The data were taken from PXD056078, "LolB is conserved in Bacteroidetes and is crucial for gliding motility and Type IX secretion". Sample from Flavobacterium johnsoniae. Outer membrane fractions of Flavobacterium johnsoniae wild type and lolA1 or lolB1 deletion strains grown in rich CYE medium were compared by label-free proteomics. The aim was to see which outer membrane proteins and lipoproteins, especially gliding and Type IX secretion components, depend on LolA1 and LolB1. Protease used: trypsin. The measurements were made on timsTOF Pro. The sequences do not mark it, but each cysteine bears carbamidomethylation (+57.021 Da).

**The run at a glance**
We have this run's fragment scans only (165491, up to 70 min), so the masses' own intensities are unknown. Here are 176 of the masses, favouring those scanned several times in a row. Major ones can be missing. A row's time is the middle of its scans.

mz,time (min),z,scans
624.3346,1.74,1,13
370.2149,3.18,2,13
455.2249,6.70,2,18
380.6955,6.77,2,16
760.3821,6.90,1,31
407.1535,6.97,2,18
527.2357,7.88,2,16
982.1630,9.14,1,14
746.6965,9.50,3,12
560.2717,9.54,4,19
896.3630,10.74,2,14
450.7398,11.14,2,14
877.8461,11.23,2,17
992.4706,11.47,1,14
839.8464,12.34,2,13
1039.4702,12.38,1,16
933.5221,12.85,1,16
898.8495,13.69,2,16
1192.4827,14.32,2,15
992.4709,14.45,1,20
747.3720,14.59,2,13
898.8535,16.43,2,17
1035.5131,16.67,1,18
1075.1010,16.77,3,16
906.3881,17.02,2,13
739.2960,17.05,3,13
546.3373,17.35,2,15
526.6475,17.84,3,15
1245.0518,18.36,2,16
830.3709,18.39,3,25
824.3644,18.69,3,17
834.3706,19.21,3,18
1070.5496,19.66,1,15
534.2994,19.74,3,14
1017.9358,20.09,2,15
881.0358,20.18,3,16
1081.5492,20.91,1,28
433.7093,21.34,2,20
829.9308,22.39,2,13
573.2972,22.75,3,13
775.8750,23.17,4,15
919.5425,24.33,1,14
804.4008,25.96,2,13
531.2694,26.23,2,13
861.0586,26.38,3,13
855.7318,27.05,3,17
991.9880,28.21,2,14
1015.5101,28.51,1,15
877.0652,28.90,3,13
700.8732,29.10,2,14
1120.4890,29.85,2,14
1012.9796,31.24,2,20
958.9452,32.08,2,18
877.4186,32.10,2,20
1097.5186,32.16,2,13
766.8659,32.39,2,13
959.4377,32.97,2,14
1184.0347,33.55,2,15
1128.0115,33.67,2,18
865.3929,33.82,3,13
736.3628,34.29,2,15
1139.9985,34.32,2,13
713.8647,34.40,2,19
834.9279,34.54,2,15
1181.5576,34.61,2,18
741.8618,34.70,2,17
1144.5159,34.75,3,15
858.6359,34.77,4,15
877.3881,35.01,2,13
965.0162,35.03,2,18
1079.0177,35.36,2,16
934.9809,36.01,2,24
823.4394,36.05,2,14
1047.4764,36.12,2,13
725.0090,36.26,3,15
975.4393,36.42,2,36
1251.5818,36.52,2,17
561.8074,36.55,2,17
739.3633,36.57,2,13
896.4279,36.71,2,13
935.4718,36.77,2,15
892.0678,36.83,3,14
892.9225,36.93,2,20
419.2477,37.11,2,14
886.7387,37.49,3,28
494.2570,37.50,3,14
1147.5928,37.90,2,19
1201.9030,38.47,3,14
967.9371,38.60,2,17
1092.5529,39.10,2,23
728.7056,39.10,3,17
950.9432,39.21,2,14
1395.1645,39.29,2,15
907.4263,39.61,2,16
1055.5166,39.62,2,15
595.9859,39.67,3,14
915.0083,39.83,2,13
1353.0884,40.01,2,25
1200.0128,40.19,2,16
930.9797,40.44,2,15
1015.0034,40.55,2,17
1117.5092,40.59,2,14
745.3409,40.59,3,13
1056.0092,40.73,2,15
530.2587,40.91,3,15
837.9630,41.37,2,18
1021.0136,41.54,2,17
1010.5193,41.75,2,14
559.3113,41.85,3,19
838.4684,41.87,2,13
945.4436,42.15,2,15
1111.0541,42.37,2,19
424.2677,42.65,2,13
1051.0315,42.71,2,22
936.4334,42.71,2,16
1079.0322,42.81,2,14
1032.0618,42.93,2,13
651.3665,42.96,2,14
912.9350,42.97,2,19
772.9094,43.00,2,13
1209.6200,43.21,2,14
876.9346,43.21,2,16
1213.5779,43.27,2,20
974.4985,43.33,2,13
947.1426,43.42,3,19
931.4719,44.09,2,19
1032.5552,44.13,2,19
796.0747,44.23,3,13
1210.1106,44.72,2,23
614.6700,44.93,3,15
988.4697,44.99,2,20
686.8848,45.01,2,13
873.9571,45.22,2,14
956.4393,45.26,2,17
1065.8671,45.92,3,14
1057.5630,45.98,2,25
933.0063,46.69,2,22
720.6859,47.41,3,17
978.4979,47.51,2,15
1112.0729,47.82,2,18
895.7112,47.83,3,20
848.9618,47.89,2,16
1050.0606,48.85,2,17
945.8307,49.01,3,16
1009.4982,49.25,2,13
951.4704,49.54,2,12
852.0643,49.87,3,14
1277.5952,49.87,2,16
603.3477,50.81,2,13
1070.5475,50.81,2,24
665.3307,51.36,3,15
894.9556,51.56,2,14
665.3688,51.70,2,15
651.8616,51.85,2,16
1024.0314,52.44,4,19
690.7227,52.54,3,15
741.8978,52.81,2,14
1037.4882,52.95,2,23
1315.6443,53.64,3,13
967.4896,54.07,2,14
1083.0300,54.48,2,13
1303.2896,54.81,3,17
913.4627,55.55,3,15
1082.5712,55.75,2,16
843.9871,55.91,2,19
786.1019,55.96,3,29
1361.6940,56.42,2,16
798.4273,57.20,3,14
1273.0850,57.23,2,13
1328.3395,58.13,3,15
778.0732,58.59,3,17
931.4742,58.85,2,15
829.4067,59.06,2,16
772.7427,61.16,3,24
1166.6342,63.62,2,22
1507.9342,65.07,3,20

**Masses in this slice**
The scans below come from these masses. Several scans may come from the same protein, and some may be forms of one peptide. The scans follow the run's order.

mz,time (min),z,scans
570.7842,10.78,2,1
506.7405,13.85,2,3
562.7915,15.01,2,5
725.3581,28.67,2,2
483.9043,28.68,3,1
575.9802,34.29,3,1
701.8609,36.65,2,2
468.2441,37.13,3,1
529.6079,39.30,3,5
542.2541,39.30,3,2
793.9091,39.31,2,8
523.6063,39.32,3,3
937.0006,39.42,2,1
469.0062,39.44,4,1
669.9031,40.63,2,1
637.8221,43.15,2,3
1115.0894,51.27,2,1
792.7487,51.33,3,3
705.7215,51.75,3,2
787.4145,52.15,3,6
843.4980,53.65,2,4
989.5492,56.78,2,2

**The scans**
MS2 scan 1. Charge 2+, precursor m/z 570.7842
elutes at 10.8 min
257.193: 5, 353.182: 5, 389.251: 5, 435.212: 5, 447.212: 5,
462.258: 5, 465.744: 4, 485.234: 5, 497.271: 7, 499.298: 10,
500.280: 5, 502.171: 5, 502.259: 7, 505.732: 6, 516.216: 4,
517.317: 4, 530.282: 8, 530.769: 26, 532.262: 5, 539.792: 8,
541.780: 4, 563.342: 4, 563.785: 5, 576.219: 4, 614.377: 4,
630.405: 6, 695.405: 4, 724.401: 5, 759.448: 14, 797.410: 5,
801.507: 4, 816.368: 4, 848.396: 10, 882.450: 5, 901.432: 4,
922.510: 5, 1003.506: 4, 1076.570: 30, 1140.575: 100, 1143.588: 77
Proposed sequence: M[Oxidation]AYEIQNKK
Probability correct: 90%
From: Small ribosomal subunit protein bS6 (rpsF, A5FE77)
Annotated peaks: 389.25 is y3+; 517.32 is y4+; 630.41 is y5+; 759.45 is y6+; 922.51 is y7+; 497.27 is y8++; 500.28 is y4-NH3+

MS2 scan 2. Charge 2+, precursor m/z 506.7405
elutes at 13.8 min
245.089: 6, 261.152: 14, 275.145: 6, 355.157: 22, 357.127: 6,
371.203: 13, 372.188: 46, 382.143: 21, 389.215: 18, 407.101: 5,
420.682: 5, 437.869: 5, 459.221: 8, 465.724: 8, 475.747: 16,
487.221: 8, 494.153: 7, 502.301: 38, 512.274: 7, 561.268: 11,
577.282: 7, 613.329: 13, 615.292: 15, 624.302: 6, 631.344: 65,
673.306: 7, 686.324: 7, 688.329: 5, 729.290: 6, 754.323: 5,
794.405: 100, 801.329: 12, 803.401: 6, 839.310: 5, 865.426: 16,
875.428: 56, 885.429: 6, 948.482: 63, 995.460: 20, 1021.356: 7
Proposed sequence: M[Oxidation]AYEIQNK
Probability correct: 99%
From: Small ribosomal subunit protein bS6 (rpsF, A5FE77)
Annotated peaks: 261.15 is y2+; 389.22 is y3+; 502.30 is y4+; 631.34 is y5+; 794.41 is y6+; 865.43 is y7+; 382.14 is b3+; 371.20 is y3-H2O+; 372.19 is y3-NH3+; 613.33 is y5-H2O+; 688.33 is b6-CH4SO+

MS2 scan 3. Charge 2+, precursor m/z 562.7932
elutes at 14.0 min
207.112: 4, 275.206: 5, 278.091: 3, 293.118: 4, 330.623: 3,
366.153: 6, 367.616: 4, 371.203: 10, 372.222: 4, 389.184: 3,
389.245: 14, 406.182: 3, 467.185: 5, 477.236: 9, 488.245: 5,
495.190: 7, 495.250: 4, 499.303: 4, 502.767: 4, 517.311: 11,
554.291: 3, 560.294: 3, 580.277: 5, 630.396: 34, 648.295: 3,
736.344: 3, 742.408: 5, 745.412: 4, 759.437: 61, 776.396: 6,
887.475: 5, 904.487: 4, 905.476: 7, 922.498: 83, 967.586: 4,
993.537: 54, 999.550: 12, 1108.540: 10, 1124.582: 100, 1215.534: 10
Relative to scan 1, this peptide measures about 15.98 Da lighter. Shared peaks include that scan's y3+, y4+, y5+, y6+ and y7+.
Proposed sequence: MAYEIQNKK
Probability correct: 99%
From: Small ribosomal subunit protein bS6 (rpsF, A5FE77)
Annotated peaks: 275.21 is y2+; 389.25 is y3+; 517.31 is y4+; 630.40 is y5+; 759.44 is y6+; 922.50 is y7+; 993.54 is y8+; 366.15 is b3+; 495.19 is b4+; 736.34 is b6+; 372.22 is y3-NH3+; 499.30 is y4-H2O+; 742.41 is y6-NH3+; 904.49 is y7-H2O+; 905.48 is y7-NH3+; 1124.58 is precursor+; 371.20 is QNK internal; 477.24 is AYEI internal

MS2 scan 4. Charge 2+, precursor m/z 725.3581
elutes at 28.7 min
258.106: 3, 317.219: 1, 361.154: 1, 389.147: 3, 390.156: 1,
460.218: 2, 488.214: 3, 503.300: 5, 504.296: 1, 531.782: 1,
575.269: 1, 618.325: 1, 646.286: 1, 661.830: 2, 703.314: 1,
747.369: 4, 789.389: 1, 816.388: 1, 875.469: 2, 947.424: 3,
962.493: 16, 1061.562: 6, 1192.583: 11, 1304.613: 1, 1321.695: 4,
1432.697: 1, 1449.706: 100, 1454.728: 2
Proposed sequence: GAEMVSKEDWGLK
Probability correct: 99%
From: Small ribosomal subunit protein bS6 (rpsF, A5FE77)
Annotated peaks: 317.22 is y3+; 503.30 is y4+; 618.33 is y5+; 747.37 is y6+; 875.47 is y7+; 962.49 is y8+; 1061.56 is y9+; 1192.58 is y10+; 258.11 is b3+; 389.15 is b4+; 488.21 is b5+; 947.42 is b9+; 1304.61 is y11-NH3+; 361.15 is a4+; 1449.71 is precursor+

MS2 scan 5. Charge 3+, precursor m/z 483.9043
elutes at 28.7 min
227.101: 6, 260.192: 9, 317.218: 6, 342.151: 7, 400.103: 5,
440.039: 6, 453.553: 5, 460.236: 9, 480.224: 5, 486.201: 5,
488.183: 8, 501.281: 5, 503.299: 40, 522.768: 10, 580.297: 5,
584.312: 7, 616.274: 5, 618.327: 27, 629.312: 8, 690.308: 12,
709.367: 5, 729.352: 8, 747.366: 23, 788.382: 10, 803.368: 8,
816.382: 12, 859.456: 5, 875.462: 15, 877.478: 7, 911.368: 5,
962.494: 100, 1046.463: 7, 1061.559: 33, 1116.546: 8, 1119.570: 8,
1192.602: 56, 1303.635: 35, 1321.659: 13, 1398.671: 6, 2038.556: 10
Same neutral mass as scan 4, in a different charge state and at about the same time. The peaks in common include scan 4's y3+, y4+, y5+, y6+, y7+, y8+, y9+ and y10+.
Proposed sequence: GAEMVSKEDWGLK
Probability correct: 99%
From: Small ribosomal subunit protein bS6 (rpsF, A5FE77)
Annotated peaks: 317.22 is y3+; 503.30 is y4+; 618.33 is y5+; 747.37 is y6+; 875.46 is y7+; 962.49 is y8+; 1061.56 is y9+; 1192.60 is y10+; 1321.66 is y11+; 729.35 is y6-H2O+; 522.77 is y9-NH3++; 1303.64 is y11-H2O+

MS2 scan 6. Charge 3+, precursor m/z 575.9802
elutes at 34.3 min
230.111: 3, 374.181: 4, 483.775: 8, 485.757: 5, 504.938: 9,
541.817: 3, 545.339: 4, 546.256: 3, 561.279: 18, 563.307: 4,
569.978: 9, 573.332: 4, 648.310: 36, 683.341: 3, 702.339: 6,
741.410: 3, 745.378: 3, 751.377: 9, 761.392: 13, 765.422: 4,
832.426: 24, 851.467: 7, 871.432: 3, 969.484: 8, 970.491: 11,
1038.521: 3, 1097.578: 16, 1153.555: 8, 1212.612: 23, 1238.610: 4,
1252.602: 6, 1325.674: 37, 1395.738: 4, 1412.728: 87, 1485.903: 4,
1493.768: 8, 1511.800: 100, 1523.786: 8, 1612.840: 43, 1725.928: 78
Proposed sequence: LTVSLDKHAISWAER
Probability correct: 99%
From: Small ribosomal subunit protein bS6 (rpsF, A5FE77)
Annotated peaks: 561.28 is y4+; 648.31 is y5+; 761.39 is y6+; 832.43 is y7+; 969.48 is y8+; 1097.58 is y9+; 1212.61 is y10+; 1325.67 is y11+; 1412.73 is y12+; 1511.80 is y13+; 1612.84 is y14+; 1493.77 is y13-H2O+; 569.98 is precursor-H2O+++; 1725.93 is precursor+

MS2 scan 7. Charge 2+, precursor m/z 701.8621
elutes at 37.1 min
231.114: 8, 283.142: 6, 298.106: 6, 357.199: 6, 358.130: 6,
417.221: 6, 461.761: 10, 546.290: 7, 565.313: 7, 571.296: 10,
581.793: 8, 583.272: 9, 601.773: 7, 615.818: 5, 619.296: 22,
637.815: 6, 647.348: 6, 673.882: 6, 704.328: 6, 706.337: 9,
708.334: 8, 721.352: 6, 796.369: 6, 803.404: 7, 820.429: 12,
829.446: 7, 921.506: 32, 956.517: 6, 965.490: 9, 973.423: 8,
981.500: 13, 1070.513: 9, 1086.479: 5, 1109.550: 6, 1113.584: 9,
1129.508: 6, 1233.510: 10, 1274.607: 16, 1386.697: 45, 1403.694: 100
Proposed sequence: KSGFYHLFEFK
Probability correct: 90%
From: Small ribosomal subunit protein bS6 (rpsF, A5FE77)
Annotated peaks: 820.43 is y6+; 1274.61 is y10+; 637.82 is y10++; 417.22 is b7++; 1109.55 is b9+; 803.40 is y6-NH3+; 965.49 is y7-H2O+; 283.14 is b5-H2O++

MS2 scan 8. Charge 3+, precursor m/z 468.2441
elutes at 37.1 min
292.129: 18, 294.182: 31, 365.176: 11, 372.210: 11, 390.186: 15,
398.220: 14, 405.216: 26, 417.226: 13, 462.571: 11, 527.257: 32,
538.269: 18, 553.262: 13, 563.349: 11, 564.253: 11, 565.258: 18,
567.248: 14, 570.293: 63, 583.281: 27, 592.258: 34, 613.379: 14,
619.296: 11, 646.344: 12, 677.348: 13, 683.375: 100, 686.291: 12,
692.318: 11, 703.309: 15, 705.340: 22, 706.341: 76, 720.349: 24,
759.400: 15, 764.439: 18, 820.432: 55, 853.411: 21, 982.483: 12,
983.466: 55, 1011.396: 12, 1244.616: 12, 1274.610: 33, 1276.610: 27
Same neutral mass as scan 7, at another charge and at about the same time. Recurring here: that scan's b7++, y6+ and y10+.
Proposed sequence: KSGFYHLFEFK
Probability correct: 99%
From: Small ribosomal subunit protein bS6 (rpsF, A5FE77)
Annotated peaks: 294.18 is y2+; 570.29 is y4+; 683.38 is y5+; 820.43 is y6+; 1274.61 is y10+; 583.28 is b5+; 720.35 is b6+; 417.23 is b7++; 405.22 is y3-H2O+; 553.26 is y4-NH3+; 703.31 is b6-NH3+; 462.57 is precursor-NH3+++; 292.13 is SGF internal; 398.22 is HLF internal; 527.26 is HLFE internal

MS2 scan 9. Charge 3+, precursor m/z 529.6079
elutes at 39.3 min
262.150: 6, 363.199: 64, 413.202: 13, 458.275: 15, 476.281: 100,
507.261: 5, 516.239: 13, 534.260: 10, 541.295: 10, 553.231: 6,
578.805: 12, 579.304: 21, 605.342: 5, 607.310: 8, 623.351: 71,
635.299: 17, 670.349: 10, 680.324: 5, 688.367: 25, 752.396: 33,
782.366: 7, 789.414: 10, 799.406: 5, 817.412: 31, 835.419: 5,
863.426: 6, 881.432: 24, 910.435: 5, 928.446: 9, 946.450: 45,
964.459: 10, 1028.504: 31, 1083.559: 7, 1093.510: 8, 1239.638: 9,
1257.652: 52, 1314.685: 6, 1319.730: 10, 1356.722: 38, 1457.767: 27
Proposed sequence: ETVTKFEEFLTSR
Probability correct: 99%
From: Small ribosomal subunit protein bS6 (rpsF, A5FE77)
Annotated peaks: 262.15 is y2+; 363.20 is y3+; 476.28 is y4+; 623.35 is y5+; 752.40 is y6+; 881.43 is y7+; 1028.50 is y8+; 578.81 is y9++; 1257.65 is y10+; 1356.72 is y11+; 1457.77 is y12+; 835.42 is b7+; 964.46 is b8+; 458.28 is y4-H2O+; 605.34 is y5-H2O+; 863.43 is y7-H2O+; 1239.64 is y10-H2O+; 670.35 is y11-NH3++; 413.20 is b4-H2O+; 541.30 is b5-H2O+; 688.37 is b6-H2O+; 817.41 is b7-H2O+; 946.45 is b8-H2O+; 1093.51 is b9-H2O+; 553.23 is FEEF internal

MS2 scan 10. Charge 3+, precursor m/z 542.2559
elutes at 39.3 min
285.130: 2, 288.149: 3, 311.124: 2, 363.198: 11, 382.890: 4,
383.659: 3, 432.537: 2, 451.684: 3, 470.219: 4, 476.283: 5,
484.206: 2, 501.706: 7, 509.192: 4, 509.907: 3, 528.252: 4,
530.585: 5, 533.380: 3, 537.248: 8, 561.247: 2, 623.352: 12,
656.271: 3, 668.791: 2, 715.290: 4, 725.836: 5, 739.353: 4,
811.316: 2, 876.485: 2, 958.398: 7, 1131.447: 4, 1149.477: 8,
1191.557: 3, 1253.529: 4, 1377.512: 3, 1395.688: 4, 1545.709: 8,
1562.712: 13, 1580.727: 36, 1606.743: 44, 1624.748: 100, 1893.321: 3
Proposed sequence: ETVTKFEEFLTSR, carrying a calcium ion in place of two protons (+37.947 Da) at an undetermined site
Probability correct: 40%
From: Small ribosomal subunit protein bS6 (rpsF, A5FE77), if the peptide is right
Annotated peaks: 363.20 is y3+; 476.28 is y4+; 623.35 is y5+; 501.71 is b8++; 1149.48 is b9+; 1624.75 is precursor+

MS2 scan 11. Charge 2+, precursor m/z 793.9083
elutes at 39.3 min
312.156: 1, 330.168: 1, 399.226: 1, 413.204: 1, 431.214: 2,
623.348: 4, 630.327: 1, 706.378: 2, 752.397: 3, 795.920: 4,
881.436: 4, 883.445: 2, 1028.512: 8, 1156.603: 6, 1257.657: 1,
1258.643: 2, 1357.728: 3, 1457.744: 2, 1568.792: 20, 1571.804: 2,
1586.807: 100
The same neutral mass as scan 9, in a different charge state and at about the same time. Shared peaks include that scan's y5+, y6+, y7+, y8+, y10+ and y12+.
Proposed sequence: ETVTKFEEFLTSR
Probability correct: 99%
From: Small ribosomal subunit protein bS6 (rpsF, A5FE77)
Annotated peaks: 623.35 is y5+; 752.40 is y6+; 881.44 is y7+; 1028.51 is y8+; 1156.60 is y9+; 1257.66 is y10+; 1457.74 is y12+; 330.17 is b3+; 431.21 is b4+; 706.38 is b6+; 312.16 is b3-H2O+; 413.20 is b4-H2O+; 1586.81 is precursor+

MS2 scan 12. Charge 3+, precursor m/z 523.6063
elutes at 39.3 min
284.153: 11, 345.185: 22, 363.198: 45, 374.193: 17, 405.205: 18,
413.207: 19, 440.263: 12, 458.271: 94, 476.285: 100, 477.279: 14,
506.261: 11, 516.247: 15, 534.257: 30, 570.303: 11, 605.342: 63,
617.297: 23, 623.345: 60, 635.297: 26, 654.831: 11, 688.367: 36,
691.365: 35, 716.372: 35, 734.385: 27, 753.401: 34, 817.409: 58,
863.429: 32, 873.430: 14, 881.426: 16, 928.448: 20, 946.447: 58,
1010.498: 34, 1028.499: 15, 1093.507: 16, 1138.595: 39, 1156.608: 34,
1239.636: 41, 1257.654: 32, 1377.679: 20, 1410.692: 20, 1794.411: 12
Compared with scan 9, this peptide measures about 18.00 Da lighter. Recurring here: scan 9's y3+, y4+ and y5+. Shifted by that mass: that scan's b8+ to 946.45, y6+ to 734.39, y7+ to 863.43, y8+ to 1010.50, y10+ to 1239.64.
Proposed sequence: ETVTKFEE[Dehydrated]FLTSR
Probability correct: 70%
Other possibilities: ETVT[Dehydrated]KFEEFLTSR (confidence 5%); ET[Dehydrated]VTKFEEFLTSR (confidence 5%)
Localization is not certain.
From: Small ribosomal subunit protein bS6 (rpsF, A5FE77), if the peptide is right
Annotated peaks (best match): 363.20 is y3+; 476.29 is y4+; 623.35 is y5+; 734.39 is y6+; 863.43 is y7+; 1010.50 is y8+; 1138.60 is y9+; 1239.64 is y10+; 946.45 is b8+; 1093.51 is b9+; 345.19 is y3-H2O+; 458.27 is y4-H2O+; 605.34 is y5-H2O+; 716.37 is y6-H2O+; 413.21 is b4-H2O+; 688.37 is b6-H2O+; 817.41 is b7-H2O+; 928.45 is b8-H2O+; 1377.68 is b12-NH3+; 506.26 is TKFE internal; 516.25 is KFEE[Dehydrated] internal

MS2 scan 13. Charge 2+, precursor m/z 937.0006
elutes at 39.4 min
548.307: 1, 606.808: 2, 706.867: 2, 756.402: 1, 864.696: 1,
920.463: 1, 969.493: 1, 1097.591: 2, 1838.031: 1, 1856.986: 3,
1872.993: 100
Proposed sequence: FLTVSLDKHAISWAER
Probability correct: 90%
From: Small ribosomal subunit protein bS6 (rpsF, A5FE77)
Annotated peaks: 969.49 is y8+; 1097.59 is y9+; 606.81 is y10++; 706.87 is y12++; 756.40 is y13++; 548.31 is b5+; 1872.99 is precursor+

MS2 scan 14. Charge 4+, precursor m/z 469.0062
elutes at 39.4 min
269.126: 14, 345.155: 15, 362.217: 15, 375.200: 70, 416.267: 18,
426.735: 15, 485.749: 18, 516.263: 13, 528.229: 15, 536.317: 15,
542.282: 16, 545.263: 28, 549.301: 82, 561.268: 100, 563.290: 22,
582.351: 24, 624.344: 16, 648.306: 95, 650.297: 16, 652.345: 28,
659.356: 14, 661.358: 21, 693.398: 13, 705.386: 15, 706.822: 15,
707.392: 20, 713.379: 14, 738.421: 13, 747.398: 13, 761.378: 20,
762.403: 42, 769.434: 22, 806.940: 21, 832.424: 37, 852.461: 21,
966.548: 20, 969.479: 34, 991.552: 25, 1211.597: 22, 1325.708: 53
Relative to scan 6, this peptide measures about 147.08 Da heavier. The peaks in common include scan 6's y4+, y5+, y7+ and y8+.
Proposed sequence: FLTVSLDKHAISWAER
Probability correct: 99%
From: Small ribosomal subunit protein bS6 (rpsF, A5FE77)
Annotated peaks: 375.20 is y3+; 561.27 is y4+; 648.31 is y5+; 832.42 is y7+; 969.48 is y8+; 549.30 is y9++; 1325.71 is y11+; 806.94 is y14++; 747.40 is y13-H2O++; 345.16 is SWA internal

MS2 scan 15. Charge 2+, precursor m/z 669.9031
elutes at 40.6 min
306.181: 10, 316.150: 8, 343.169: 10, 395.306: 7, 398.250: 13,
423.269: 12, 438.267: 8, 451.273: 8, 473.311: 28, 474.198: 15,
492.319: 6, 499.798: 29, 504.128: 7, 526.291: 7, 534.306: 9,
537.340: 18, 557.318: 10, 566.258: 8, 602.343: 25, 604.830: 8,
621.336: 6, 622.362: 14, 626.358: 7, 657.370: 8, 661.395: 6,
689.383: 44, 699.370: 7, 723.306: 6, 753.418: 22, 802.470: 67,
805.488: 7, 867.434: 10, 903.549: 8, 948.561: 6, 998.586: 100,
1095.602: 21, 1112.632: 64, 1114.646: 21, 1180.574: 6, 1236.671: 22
Proposed sequence: ILNPVLSEVQVK
Probability correct: 99%
From: Small ribosomal subunit protein bS6 (rpsF, A5FE77)
Annotated peaks: 473.31 is y4+; 602.34 is y5+; 689.38 is y6+; 802.47 is y7+; 451.27 is y8++; 998.59 is y9+; 499.80 is y9++; 1112.63 is y10+; 438.27 is b4+; 537.34 is b5+; 1095.60 is y10-NH3+; 661.40 is precursor-NH3++; 316.15 is SEV internal; 526.29 is PVLSE internal

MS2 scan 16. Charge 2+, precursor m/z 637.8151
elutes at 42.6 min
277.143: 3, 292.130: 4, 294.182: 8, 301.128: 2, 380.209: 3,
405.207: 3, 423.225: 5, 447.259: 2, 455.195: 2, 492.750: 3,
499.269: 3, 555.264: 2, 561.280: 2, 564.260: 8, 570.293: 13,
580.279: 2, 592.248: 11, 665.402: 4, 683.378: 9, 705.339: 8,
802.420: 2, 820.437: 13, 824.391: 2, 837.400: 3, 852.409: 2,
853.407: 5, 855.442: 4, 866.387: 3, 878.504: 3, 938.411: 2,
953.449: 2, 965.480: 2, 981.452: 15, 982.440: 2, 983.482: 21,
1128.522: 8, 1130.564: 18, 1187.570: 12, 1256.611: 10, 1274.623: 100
Against scan 8, this peptide measures about 128.09 Da lighter. Shared peaks include scan 8's y2+, y4+, y5+ and y6+. Shifted by that mass: scan 8's b5+ to 455.20 (b4+ here), b6+ to 592.25 (b5+ here).
Proposed sequence: SGFYHLFEFK
Probability correct: 99%
From: Small ribosomal subunit protein bS6 (rpsF, A5FE77)
Annotated peaks: 294.18 is y2+; 423.23 is y3+; 570.29 is y4+; 683.38 is y5+; 820.44 is y6+; 1130.56 is y8+; 292.13 is b3+; 455.20 is b4+; 592.25 is b5+; 705.34 is b6+; 852.41 is b7+; 981.45 is b8+; 1128.52 is b9+; 405.21 is y3-H2O+; 802.42 is y6-H2O+; 965.48 is y7-H2O+; 564.26 is a5+; 953.45 is a8+; 1274.62 is precursor+; 301.13 is YH internal; 561.28 is FYHL internal

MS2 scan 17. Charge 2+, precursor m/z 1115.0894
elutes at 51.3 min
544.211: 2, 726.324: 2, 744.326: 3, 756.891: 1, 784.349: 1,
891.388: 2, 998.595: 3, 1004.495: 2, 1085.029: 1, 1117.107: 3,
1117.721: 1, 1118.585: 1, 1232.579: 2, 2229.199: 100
Proposed sequence: NHYETVFILNPVLSEVQVK
Probability correct: 90%
From: Small ribosomal subunit protein bS6 (rpsF, A5FE77)
Annotated peaks: 998.60 is y9+; 544.21 is b4+; 744.33 is b6+; 891.39 is b7+; 1004.50 is b8+; 726.32 is b6-H2O+

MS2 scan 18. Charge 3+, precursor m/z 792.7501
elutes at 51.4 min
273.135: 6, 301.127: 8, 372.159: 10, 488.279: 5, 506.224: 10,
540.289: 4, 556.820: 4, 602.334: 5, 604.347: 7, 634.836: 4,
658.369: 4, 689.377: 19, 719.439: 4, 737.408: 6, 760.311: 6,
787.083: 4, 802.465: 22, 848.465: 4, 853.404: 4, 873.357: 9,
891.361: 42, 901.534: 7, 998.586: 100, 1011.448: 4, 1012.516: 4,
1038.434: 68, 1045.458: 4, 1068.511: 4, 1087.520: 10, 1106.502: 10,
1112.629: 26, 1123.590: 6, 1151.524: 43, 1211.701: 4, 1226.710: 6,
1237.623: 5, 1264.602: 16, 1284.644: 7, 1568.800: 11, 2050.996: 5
Compared with scan 15, this peptide measures about 1037.44 Da heavier. Recurring here: that scan's y6+, y7+, y9+ and y10+.
Proposed sequence: M[Oxidation]NHYETVFILNPVLSEVQVK
Probability correct: 90%
From: Small ribosomal subunit protein bS6 (rpsF, A5FE77)
Annotated peaks: 689.38 is y6+; 802.47 is y7+; 901.53 is y8+; 998.59 is y9+; 1112.63 is y10+; 556.82 is y10++; 891.36 is b7+; 1038.43 is b8+; 1151.52 is b9+; 1264.60 is b10+; 873.36 is b7-H2O+; 1087.52 is b9-CH4SO+; 273.14 is HY-CO internal; 301.13 is HY internal

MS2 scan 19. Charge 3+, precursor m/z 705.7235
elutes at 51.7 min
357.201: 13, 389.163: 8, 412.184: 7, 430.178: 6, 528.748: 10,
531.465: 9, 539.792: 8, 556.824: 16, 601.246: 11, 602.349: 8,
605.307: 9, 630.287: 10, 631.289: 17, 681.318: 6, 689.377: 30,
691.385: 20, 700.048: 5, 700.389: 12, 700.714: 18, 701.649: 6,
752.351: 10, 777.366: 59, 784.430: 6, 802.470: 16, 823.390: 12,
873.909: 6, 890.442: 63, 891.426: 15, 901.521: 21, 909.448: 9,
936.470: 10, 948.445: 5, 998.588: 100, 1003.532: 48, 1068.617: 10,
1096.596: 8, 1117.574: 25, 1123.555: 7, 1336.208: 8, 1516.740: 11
Compared with scan 15, this peptide measures about 776.36 Da heavier. The peaks in common include that scan's y5+, y6+, y7+ and y9+.
Proposed sequence: HYETVFILNPVLSEVQVK
Probability correct: 99%
From: Small ribosomal subunit protein bS6 (rpsF, A5FE77)
Annotated peaks: 602.35 is y5+; 689.38 is y6+; 802.47 is y7+; 901.52 is y8+; 998.59 is y9+; 556.82 is y10++; 430.18 is b3+; 630.29 is b5+; 777.37 is b6+; 890.44 is b7+; 1003.53 is b8+; 1117.57 is b9+; 700.05 is precursor-NH3+++; 700.39 is precursor-NH3+++ iso1

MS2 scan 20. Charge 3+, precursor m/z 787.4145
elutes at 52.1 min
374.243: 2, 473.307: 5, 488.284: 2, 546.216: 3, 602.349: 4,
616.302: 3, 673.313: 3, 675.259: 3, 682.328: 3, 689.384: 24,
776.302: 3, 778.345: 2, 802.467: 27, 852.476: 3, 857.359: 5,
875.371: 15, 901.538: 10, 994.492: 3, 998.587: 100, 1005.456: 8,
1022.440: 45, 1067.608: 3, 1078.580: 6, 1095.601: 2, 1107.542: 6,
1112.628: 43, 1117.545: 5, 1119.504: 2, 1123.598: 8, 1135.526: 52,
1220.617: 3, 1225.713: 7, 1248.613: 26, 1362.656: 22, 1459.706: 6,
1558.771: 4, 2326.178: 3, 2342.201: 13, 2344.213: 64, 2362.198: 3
Relative to scan 18, this peptide measures about 16.01 Da lighter. Recurring here: that scan's y6+, y7+, y8+, y9+ and y10+. Moved by the same mass: that scan's b7+ to 875.37, b8+ to 1022.44, b9+ to 1135.53, b10+ to 1248.61.
Proposed sequence: MNHYETVFILNPVLSEVQVK
Probability correct: 99%
From: Small ribosomal subunit protein bS6 (rpsF, A5FE77)
Annotated peaks: 374.24 is y3+; 473.31 is y4+; 602.35 is y5+; 689.38 is y6+; 802.47 is y7+; 901.54 is y8+; 998.59 is y9+; 1112.63 is y10+; 1225.71 is y11+; 546.22 is b4+; 675.26 is b5+; 776.30 is b6+; 875.37 is b7+; 1022.44 is b8+; 1135.53 is b9+; 1248.61 is b10+; 1362.66 is b11+; 1459.71 is b12+; 1558.77 is b13+; 1095.60 is y10-NH3+; 857.36 is b7-H2O+; 616.30 is b10-NH3++; 673.31 is b11-NH3++; 1220.62 is a10+; 488.28 is FILN internal

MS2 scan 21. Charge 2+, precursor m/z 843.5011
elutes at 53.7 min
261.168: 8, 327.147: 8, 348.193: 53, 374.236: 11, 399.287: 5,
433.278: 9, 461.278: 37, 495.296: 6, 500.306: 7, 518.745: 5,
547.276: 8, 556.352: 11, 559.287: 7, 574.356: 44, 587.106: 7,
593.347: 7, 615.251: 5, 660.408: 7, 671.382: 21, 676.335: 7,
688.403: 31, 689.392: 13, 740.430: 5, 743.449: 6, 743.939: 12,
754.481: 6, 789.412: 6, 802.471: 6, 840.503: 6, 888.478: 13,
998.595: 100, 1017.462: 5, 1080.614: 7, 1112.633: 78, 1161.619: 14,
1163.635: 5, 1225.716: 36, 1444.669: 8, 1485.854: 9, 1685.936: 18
Against scan 15, this peptide measures about 347.20 Da heavier. Recurring here: scan 15's y6+, y7+, y9+ and y10+.
Proposed sequence: TVFILNPVLSEVQVK
Probability correct: 99%
From: Small ribosomal subunit protein bS6 (rpsF, A5FE77)
Annotated peaks: 374.24 is y3+; 689.39 is y6+; 802.47 is y7+; 998.60 is y9+; 1112.63 is y10+; 1225.72 is y11+; 1485.85 is y13+; 743.45 is y13++; 348.19 is b3+; 461.28 is b4+; 574.36 is b5+; 688.40 is b6+; 556.35 is b5-H2O+; 671.38 is b6-NH3+; 660.41 is a6+

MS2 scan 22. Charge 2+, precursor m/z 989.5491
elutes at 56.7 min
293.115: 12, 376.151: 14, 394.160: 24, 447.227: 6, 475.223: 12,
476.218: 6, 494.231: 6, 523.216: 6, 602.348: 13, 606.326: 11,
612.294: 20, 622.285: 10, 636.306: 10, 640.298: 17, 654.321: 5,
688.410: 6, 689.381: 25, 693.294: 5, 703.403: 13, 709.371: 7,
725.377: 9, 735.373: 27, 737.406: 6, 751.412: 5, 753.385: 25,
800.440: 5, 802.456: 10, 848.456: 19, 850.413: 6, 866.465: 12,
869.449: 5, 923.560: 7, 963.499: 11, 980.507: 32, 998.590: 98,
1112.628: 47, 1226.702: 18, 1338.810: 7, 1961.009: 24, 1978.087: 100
Compared with scan 19, this peptide measures about 137.07 Da lighter. Recurring here: scan 19's y5+, y6+, y7+ and y9+. Shifted by that mass: that scan's b3+ to 293.12 (b2+ here), b6+ to 640.30 (b5+ here), b7+ to 753.39 (b6+ here), b8+ to 866.47 (b7+ here), b9+ to 980.51 (b8+ here).
Proposed sequence: YETVFILNPVLSEVQVK
Probability correct: 99%
From: Small ribosomal subunit protein bS6 (rpsF, A5FE77)
Annotated peaks: 602.35 is y5+; 689.38 is y6+; 802.46 is y7+; 998.59 is y9+; 1112.63 is y10+; 1338.81 is y12+; 293.12 is b2+; 394.16 is b3+; 640.30 is b5+; 753.39 is b6+; 866.47 is b7+; 980.51 is b8+; 376.15 is b3-H2O+; 475.22 is b4-H2O+; 622.29 is b5-H2O+; 735.37 is b6-H2O+; 848.46 is b7-H2O+; 1978.09 is precursor+

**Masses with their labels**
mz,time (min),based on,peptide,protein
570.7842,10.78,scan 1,M[Oxidation]AYEIQNKK,rpsF
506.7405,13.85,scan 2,M[Oxidation]AYEIQNK,rpsF
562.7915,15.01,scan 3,MAYEIQNKK,rpsF
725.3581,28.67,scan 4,GAEMVSKEDWGLK,rpsF
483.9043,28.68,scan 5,GAEMVSKEDWGLK,rpsF
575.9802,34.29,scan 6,LTVSLDKHAISWAER,rpsF
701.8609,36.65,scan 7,KSGFYHLFEFK,rpsF
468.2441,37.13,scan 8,KSGFYHLFEFK,rpsF
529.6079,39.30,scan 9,ETVTKFEEFLTSR,rpsF
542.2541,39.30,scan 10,"ETVTKFEEFLTSR plus a calcium ion in place of two protons (+37.947 Da), site not determined (only a guess)","rpsF, if the peptide is right"
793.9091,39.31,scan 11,ETVTKFEEFLTSR,rpsF
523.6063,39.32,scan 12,ETVTKFEE[Dehydrated]FLTSR (uncertain),"rpsF, if the peptide is right"
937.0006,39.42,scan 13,FLTVSLDKHAISWAER,rpsF
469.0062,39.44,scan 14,FLTVSLDKHAISWAER,rpsF
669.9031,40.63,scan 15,ILNPVLSEVQVK,rpsF
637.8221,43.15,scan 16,SGFYHLFEFK,rpsF
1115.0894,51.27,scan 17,NHYETVFILNPVLSEVQVK,rpsF
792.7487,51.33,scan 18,M[Oxidation]NHYETVFILNPVLSEVQVK,rpsF
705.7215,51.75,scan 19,HYETVFILNPVLSEVQVK,rpsF
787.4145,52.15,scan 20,MNHYETVFILNPVLSEVQVK,rpsF
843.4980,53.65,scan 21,TVFILNPVLSEVQVK,rpsF
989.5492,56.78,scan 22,YETVFILNPVLSEVQVK,rpsF

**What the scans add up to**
- Scans 1, 2, 3, 4, 5, 6, 7, 8, 9, 11, 13, 14, 15, 16, 17, 18, 19, 20, 21 and 22: 14 peptides of Small ribosomal subunit protein bS6 (rpsF, A5FE77). These scans cover residues 1-46, 48-66 and 88-103 of its 113 residues. Scans 10 and 12 may belong here too.